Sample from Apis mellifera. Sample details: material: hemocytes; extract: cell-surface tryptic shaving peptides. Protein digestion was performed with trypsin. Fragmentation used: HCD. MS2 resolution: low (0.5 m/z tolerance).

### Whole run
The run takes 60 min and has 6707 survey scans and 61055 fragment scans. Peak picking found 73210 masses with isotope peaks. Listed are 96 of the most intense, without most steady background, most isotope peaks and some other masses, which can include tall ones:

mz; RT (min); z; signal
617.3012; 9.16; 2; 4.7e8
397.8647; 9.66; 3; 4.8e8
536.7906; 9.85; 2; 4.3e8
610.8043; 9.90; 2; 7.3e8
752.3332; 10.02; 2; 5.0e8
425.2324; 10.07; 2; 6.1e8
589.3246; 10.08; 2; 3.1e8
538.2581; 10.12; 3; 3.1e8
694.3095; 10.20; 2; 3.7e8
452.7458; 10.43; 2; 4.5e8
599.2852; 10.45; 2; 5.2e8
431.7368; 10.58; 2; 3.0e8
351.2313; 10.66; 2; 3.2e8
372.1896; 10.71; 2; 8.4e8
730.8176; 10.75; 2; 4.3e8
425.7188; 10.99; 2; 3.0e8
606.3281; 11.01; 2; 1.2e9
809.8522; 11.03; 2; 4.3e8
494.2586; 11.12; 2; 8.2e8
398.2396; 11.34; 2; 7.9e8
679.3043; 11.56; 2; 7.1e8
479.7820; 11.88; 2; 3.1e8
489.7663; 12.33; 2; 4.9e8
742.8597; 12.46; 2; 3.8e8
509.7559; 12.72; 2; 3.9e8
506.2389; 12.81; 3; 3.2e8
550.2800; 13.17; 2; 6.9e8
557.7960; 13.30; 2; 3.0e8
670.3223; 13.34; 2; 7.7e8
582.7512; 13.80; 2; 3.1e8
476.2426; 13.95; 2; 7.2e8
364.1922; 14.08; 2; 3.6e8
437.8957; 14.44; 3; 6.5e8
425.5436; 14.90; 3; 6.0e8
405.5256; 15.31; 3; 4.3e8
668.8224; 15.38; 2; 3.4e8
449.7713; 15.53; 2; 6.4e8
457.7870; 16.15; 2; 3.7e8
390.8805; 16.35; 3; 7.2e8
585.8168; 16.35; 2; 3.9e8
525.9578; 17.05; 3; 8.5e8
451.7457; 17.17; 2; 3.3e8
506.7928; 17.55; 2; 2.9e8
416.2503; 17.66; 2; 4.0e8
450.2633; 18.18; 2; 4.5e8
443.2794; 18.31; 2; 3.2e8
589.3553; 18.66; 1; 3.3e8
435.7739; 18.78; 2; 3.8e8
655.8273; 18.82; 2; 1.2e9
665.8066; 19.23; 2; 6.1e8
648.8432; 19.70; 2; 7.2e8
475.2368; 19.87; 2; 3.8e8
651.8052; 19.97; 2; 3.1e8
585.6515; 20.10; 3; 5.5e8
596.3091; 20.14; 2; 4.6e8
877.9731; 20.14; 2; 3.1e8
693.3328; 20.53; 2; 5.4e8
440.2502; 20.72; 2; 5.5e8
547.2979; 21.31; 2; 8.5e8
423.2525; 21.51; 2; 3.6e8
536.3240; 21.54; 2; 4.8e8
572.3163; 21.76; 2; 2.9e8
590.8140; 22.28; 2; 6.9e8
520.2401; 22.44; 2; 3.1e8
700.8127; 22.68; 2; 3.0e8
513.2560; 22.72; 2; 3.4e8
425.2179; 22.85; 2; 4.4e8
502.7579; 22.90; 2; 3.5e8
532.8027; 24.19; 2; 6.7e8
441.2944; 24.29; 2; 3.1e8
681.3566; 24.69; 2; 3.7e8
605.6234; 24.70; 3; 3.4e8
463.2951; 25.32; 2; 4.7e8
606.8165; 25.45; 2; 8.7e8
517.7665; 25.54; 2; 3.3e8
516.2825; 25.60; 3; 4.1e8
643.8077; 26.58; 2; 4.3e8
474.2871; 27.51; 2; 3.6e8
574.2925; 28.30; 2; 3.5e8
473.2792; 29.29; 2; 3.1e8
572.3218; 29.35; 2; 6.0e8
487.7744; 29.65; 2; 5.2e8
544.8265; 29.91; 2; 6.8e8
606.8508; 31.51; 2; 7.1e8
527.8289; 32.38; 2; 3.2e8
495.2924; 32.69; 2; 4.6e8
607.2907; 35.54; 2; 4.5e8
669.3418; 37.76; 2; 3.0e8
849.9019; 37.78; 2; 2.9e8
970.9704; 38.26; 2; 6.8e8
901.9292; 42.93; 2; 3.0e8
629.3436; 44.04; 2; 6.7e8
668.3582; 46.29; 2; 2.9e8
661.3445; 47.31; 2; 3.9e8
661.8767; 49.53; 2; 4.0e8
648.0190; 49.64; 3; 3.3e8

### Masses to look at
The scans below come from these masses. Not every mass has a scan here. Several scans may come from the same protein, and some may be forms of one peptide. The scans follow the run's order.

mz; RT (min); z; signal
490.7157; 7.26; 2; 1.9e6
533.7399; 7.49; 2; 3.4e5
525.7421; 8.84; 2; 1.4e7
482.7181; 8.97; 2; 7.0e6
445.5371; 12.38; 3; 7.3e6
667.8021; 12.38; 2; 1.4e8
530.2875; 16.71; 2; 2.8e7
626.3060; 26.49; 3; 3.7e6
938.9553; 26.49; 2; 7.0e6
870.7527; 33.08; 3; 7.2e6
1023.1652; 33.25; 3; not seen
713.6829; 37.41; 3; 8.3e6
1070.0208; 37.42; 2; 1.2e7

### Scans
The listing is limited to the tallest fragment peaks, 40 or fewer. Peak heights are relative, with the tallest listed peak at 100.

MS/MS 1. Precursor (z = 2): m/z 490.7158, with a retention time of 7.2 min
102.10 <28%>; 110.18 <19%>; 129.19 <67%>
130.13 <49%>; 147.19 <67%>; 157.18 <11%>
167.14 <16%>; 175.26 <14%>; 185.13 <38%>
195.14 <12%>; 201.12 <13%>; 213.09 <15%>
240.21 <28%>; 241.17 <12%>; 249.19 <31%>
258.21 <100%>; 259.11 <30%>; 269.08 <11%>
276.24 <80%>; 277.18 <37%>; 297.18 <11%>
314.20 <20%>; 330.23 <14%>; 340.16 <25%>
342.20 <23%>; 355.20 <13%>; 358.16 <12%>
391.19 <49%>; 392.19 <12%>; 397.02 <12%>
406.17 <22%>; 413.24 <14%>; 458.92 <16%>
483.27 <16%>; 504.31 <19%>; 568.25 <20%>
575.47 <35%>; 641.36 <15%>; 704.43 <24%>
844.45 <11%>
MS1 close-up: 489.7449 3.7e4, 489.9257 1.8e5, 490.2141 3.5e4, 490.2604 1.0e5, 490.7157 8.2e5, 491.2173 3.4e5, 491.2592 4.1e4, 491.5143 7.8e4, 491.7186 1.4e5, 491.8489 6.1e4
Peak labels:
258.21: y2-H2O
276.24: y2
129.19: y1-H2O
147.19: y1
391.19: y3
575.47: y5
249.19: a2
704.43: y6
406.17: b3
504.31: y4
392.19: y3 M+1
Matches:
1. M[+15.9949]EEAIDEK (0.99)
From: Endoplasmic reticulum chaperone BIP (Hsc70-3, A0A7M6URI6)

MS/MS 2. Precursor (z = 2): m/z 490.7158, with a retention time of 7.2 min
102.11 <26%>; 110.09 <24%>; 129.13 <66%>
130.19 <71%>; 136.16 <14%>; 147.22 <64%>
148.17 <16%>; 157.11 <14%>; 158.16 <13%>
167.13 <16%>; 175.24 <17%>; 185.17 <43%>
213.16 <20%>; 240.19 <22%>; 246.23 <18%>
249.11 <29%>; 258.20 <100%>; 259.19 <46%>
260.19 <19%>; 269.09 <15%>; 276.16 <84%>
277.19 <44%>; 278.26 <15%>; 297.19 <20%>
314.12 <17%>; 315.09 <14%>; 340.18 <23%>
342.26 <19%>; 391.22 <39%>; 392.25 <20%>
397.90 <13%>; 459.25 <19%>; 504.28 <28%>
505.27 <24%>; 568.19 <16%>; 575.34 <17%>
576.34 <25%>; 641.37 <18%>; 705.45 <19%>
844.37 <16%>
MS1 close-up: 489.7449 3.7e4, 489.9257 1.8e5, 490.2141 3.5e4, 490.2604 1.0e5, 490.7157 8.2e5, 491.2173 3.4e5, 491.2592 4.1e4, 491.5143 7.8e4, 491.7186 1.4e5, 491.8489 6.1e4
Same precursor as scan 1 and at about the same time. Shared peaks include that scan's y1, y2, y3, y4 and y5.
Peak labels:
258.20: y2-H2O
276.16: y2
130.19: y1-NH3
129.13: y1-H2O
147.22: y1
391.22: y3
249.11: a2
504.28: y4
705.45: b6
459.25: b4-H2O
575.34: y5
Matches:
1. M[+15.9949]EEAIDEK (0.99)
From: Endoplasmic reticulum chaperone BIP (Hsc70-3, A0A7M6URI6)

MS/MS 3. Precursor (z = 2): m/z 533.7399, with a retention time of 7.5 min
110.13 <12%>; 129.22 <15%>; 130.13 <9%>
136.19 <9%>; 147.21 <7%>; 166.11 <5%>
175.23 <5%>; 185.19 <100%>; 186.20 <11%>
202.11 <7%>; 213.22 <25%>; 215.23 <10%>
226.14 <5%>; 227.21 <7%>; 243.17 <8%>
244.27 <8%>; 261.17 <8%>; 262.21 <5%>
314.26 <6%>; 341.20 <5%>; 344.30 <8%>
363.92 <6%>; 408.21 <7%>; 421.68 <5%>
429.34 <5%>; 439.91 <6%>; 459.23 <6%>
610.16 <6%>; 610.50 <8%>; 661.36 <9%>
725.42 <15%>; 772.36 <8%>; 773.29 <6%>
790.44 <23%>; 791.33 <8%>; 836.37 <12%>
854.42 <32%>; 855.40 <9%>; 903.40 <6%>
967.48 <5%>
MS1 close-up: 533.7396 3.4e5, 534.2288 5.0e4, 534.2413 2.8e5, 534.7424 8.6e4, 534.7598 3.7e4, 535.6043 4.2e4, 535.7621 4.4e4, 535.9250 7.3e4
Peak labels:
185.19: a2
854.42: y7
213.22: b2
725.42: y6
129.22: y1-H2O
836.37: y7-H2O
855.40: y7 M+1
610.50: y5
261.17: y2
243.17: y2-H2O
408.21: y3
147.21: y1
903.40: b8-NH3
314.26: a3
967.48: y8
429.34: a4
Matches:
1. VLEDSDM[+15.9949]NK (0.99)
From: Endoplasmic reticulum chaperone BIP (Hsc70-3, A0A7M6URI6)

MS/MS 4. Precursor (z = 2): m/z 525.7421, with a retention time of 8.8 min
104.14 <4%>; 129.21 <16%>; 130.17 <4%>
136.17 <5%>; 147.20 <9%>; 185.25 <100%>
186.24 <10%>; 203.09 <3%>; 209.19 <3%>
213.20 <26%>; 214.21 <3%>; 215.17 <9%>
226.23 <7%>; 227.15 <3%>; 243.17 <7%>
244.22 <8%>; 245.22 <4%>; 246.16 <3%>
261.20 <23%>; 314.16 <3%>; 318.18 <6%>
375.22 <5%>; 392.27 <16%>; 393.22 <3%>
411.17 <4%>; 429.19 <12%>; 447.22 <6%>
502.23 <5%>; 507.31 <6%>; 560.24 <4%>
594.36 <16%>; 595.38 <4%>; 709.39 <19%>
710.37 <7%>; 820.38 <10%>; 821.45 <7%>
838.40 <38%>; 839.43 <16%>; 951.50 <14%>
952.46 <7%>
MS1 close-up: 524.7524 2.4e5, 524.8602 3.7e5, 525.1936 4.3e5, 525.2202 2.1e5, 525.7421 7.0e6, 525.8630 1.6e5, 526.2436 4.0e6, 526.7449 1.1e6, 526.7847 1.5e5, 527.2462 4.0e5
Relative to scan 3, this peptide measures about 16.00 Da lighter. The peaks in common include that scan's b2, y1 and y2. Shifted by that mass: scan 3's y3 to 392.27, y5 to 594.36, y6 to 709.39, y7 to 838.40, y8 to 951.50.
Peak labels:
185.25: a2
838.40: y7
213.20: b2
261.20: y2
709.39: y6
594.36: y5
839.43: y7 M+1
392.27: y3
129.21: y1-H2O
951.50: y8
820.38: y7-H2O
147.20: y1
244.22: y2-NH3
243.17: y2-H2O
952.46: y8 M+1
710.37: y6 M+1
507.31: y4
375.22: y3-NH3
595.38: y5 M+1
104.14: M immonium
314.16: a3
393.22: y3 M+1
Matches:
1. VLEDSDMNK (0.99)
From: Endoplasmic reticulum chaperone BIP (Hsc70-3, A0A7M6URI6)

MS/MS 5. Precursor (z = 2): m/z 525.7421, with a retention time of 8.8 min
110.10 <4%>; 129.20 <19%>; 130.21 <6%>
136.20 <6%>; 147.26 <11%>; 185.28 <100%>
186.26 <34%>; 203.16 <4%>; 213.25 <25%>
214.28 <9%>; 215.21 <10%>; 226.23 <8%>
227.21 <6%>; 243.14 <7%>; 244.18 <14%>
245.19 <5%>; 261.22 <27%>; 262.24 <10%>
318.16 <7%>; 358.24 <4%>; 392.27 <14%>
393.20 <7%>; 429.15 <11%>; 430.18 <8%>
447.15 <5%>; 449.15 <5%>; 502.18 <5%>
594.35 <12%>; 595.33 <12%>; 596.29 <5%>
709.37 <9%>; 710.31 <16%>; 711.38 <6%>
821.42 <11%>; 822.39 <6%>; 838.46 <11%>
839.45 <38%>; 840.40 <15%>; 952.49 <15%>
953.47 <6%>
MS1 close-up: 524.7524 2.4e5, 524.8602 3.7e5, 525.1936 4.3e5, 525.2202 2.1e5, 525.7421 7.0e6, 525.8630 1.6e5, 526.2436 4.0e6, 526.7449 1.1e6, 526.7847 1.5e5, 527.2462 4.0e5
The same precursor as scan 4 and at about the same time. Shared peaks include that scan's b2, y1, y2, y3, y5, y6 and y7.
Peak labels:
185.28: a2
261.22: y2
213.25: b2
129.20: y1-H2O
244.18: y2-NH3
392.27: y3
594.35: y5
147.26: y1
838.46: y7
821.42: y7-NH3
709.37: y6
243.14: y2-H2O
822.39: y7-NH3 M+1
Matches:
1. VLEDSDMNK (0.99)
From: Endoplasmic reticulum chaperone BIP (Hsc70-3, A0A7M6URI6)

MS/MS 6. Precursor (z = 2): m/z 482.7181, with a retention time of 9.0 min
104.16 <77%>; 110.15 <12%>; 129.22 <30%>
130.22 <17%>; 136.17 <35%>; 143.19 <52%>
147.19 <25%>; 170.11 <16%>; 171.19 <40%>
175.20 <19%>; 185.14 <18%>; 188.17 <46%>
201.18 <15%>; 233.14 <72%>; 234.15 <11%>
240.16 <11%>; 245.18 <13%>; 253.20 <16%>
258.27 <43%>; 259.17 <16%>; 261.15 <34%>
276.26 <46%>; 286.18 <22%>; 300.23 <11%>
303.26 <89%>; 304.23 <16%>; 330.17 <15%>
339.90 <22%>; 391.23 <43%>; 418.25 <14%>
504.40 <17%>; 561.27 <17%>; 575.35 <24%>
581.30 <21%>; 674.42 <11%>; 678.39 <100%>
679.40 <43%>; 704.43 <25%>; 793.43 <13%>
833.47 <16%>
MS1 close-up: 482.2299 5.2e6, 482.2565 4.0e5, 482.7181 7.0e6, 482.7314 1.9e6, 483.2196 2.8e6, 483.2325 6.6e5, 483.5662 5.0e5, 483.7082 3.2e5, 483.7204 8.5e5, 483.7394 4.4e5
Against scan 1, this peptide measures about 16.00 Da lighter. Recurring here: that scan's y1, y2, y3, y4, y5 and y6.
Peak labels:
233.14: a2
276.26: y2
391.23: y3
261.15: b2
129.22: y1-H2O
147.19: y1
704.43: y6
575.35: y5
504.40: y4
833.47: y7
Matches:
1. MEEAIDEK (0.99)
From: Endoplasmic reticulum chaperone BIP (Hsc70-3, A0A7M6URI6)

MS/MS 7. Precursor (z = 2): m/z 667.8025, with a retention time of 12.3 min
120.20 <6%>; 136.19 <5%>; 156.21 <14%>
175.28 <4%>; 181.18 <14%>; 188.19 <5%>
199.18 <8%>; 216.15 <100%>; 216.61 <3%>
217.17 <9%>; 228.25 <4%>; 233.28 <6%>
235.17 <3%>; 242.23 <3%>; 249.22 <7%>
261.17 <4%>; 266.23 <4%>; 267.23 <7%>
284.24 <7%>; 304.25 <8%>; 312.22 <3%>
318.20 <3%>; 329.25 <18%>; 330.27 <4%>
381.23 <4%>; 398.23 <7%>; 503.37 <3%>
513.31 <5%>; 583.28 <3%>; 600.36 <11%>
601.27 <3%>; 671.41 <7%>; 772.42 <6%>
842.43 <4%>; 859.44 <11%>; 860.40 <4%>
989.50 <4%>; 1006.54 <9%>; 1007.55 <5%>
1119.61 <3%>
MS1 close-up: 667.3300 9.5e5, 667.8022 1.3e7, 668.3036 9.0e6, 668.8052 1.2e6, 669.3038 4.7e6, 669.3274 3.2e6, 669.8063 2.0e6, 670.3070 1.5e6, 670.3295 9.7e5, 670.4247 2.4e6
Peak labels:
216.15: b2
329.25: b3
156.21: y1
859.44: y8
600.36: y5
1006.54: y9
199.18: b2-NH3
267.23: y2-NH3
284.24: y2
671.41: y6
398.23: y3
120.20: F immonium
772.42: y7
1007.55: y9 M+1
513.31: y4
188.19: a2
860.40: y8 M+1
266.23: y2-H2O
989.50: y9-NH3
842.43: y8-NH3
381.23: y3-NH3
312.22: b3-NH3
583.28: y5-NH3
1119.61: y10
601.27: y5 M+1
Matches:
1. SQIFSTASDNQH (0.99)
From: Endoplasmic reticulum chaperone BIP (Hsc70-3, A0A7M6URI6)

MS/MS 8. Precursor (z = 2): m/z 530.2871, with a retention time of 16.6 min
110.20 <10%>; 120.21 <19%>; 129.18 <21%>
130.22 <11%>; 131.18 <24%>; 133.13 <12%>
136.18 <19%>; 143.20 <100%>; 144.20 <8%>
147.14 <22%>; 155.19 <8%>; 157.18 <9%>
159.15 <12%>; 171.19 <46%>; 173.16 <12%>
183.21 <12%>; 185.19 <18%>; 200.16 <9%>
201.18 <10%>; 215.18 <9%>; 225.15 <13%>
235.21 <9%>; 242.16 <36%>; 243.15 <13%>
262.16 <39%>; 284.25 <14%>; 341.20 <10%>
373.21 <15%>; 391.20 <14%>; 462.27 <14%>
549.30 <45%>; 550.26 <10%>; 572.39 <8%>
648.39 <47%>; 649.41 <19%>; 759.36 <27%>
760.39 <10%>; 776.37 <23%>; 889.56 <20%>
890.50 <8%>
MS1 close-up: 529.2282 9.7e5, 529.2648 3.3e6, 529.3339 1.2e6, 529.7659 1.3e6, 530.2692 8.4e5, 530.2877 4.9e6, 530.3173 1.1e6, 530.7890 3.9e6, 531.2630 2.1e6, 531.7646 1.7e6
Peak labels:
143.20: a2
648.39: y6
171.19: b2
549.30: y5
262.16: y2
759.36: y7-NH3
776.37: y7
147.14: y1
129.18: y1-H2O
889.56: y8
649.41: y6 M+1
373.21: y3-H2O
462.27: y4
284.25: b3
391.20: y3
760.39: y7-NH3 M+1
550.26: y5 M+1
890.50: y8 M+1
Matches:
1. GILQVSAEDK (0.99)
From: Endoplasmic reticulum chaperone BIP (Hsc70-3, A0A7M6URI6)

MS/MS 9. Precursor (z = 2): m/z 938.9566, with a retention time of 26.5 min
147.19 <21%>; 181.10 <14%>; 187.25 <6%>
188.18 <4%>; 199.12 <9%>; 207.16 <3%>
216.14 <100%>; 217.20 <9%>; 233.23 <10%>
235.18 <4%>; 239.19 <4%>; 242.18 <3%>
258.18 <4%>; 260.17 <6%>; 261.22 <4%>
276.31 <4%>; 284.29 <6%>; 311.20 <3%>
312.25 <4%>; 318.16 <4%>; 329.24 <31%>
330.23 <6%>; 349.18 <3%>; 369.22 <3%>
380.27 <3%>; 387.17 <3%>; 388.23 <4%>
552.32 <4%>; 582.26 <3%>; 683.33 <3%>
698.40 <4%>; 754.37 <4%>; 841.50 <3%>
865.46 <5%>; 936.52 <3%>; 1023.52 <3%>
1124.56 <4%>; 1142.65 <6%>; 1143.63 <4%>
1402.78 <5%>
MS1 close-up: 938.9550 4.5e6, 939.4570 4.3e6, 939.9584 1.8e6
Against scan 7, the neutral mass is about 542.31 Da heavier. Recurring here: scan 7's b2 and b3. Moved by the same mass: that scan's y1 to 698.40 (y6 here), y5 to 1142.65 (y10 here).
Peak labels:
216.14: b2
329.24: b3
147.19: y1
199.12: b2-NH3
260.17: y2
1142.65: y10
1143.63: y10 M+1
1124.56: y10-H2O
698.40: y6
312.25: b3-NH3
311.20: b3-H2O
1023.52: a10
242.18: y2-H2O
Matches:
1. SQIFSTASDNQHTVTIQ (0.90)
From: Endoplasmic reticulum chaperone BIP (Hsc70-3, A0A7M6URI6)

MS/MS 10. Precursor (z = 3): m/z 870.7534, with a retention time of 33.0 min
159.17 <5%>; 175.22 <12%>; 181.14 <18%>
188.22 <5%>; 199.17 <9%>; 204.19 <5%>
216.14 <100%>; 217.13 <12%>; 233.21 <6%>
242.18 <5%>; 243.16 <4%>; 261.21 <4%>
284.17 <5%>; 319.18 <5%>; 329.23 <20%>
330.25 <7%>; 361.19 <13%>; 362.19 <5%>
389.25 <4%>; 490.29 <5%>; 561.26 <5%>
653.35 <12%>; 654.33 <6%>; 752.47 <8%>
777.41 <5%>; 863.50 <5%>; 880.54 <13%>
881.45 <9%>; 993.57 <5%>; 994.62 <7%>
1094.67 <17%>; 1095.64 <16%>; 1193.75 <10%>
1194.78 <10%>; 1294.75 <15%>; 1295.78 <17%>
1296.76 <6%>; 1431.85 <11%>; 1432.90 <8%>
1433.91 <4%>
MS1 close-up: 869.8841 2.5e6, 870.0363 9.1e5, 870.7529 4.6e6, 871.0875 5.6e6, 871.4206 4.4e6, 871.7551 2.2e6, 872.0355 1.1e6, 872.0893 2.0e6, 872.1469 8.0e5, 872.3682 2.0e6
Compared with scan 9, this peptide measures about 733.34 Da heavier. The peaks in common include that scan's b2 and b3. Moved by the same mass: scan 9's y1 to 880.54 (y7 here), y2 to 993.57 (y8 here), y6 to 1431.85 (y12 here).
Peak labels:
216.14: b2
329.23: b3
181.14: y3 2+
1094.67: y9
1294.75: y11
361.19: y3
880.54: y7
653.35: y5
175.22: y1
1431.85: y12
1193.75: y10
881.45: y7 M+1
199.17: b2-NH3
752.47: y6
1432.90: y12 M+1
654.33: y5 M+1
993.57: y8
863.50: y7-NH3
490.29: y4
188.22: a2
Matches:
1. SQIFSTASDNQHTVTIQVYEGER (0.99)
From: Endoplasmic reticulum chaperone BIP (Hsc70-3, A0A7M6URI6)

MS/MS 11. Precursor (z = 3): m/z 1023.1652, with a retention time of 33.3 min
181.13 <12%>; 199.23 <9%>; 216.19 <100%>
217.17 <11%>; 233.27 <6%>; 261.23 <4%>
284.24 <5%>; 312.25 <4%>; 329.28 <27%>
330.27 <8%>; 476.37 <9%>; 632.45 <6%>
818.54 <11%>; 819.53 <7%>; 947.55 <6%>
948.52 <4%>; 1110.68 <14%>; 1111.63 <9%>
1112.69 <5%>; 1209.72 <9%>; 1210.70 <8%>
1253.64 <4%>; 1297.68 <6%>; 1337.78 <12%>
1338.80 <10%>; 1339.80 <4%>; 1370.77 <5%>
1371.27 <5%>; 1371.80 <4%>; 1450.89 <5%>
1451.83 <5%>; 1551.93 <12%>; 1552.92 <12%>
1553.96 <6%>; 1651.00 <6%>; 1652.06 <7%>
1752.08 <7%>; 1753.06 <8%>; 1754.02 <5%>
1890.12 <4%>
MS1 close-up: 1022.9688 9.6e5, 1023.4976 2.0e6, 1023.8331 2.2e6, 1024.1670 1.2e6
Against scan 10, the neutral mass is about 457.24 Da heavier. Shared peaks include scan 10's b2 and b3. Shifted by that mass: that scan's y1 to 632.45 (y5 here), y3 to 818.54 (y7 here), y4 to 947.55 (y8 here), y5 to 1110.68 (y9 here), y6 to 1209.72 (y10 here).
Peak labels:
216.19: b2
329.28: b3
1110.68: y9
1552.92: y13 M+1
1337.78: y11
1551.93: y13
818.54: y7
1338.80: y11 M+1
476.37: y4 or b4
1111.63: y9 M+1
1209.72: y10
199.23: b2-NH3
1753.06: y15 M+1
1210.70: y10 M+1
819.53: y7 M+1
1652.06: y14 M+1
1752.08: y15
1651.00: y14
947.55: y8
632.45: y5
1450.89: y12
1451.83: y12 M+1
312.25: b3-NH3
948.52: y8 M+1
Matches:
1. SQIFSTASDNQHTVTIQVYEGERPMTK (0.99)
From: Endoplasmic reticulum chaperone BIP (Hsc70-3, A0A7M6URI6)

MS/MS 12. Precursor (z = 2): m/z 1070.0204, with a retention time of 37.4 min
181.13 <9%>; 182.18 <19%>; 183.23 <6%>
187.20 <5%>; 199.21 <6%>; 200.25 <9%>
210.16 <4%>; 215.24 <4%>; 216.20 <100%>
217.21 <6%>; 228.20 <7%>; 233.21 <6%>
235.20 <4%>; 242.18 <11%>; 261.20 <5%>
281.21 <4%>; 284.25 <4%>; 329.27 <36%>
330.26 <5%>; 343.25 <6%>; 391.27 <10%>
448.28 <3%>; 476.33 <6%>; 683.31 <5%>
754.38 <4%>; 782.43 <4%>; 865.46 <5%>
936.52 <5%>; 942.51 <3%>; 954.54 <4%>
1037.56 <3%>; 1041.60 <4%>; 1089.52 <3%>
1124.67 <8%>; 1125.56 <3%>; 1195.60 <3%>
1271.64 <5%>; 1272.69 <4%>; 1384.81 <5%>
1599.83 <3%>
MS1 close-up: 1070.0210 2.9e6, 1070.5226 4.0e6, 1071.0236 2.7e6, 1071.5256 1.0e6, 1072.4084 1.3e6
Relative to scan 10, this peptide measures about 471.21 Da lighter. Shared peaks include that scan's b2 and b3. Shifted by that mass: that scan's y5 to 182.18 (y1 here), y6 to 281.21 (y2 here).
Peak labels:
216.20: b2
329.27: b3
182.18: y1
391.27: y3-H2O
476.33: b4
199.21: b2-NH3
281.21: y2
448.28: a4
942.51: y8-H2O
1599.83: b15-H2O
Matches:
1. SQIFSTASDNQHTVTIQVY (0.90)
From: Endoplasmic reticulum chaperone BIP (Hsc70-3, A0A7M6URI6)

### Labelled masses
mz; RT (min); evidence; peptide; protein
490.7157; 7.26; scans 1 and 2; M[+15.9949]EEAIDEK; Hsc70-3
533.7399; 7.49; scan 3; VLEDSDM[+15.9949]NK; Hsc70-3
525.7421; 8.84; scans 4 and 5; VLEDSDMNK; Hsc70-3
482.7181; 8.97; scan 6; MEEAIDEK; Hsc70-3
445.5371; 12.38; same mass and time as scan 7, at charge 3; SQIFSTASDNQH; Hsc70-3
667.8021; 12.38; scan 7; SQIFSTASDNQH; Hsc70-3
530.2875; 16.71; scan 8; GILQVSAEDK; Hsc70-3
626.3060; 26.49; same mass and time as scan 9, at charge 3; SQIFSTASDNQHTVTIQ; Hsc70-3
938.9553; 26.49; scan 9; SQIFSTASDNQHTVTIQ; Hsc70-3
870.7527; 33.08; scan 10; SQIFSTASDNQHTVTIQVYEGER; Hsc70-3
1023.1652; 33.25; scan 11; SQIFSTASDNQHTVTIQVYEGERPMTK; Hsc70-3
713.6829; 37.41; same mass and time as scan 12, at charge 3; SQIFSTASDNQHTVTIQVY; Hsc70-3
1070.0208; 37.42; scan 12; SQIFSTASDNQHTVTIQVY; Hsc70-3

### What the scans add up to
- Scans 1, 2, 3, 4, 5, 6, 7, 8, 9, 10, 11 and 12: 8 peptides of Endoplasmic reticulum chaperone BIP (Hsc70-3, A0A7M6URI6). These scans cover residues 347-355, 450-476, 509-518 and 596-603 of its 658 residues.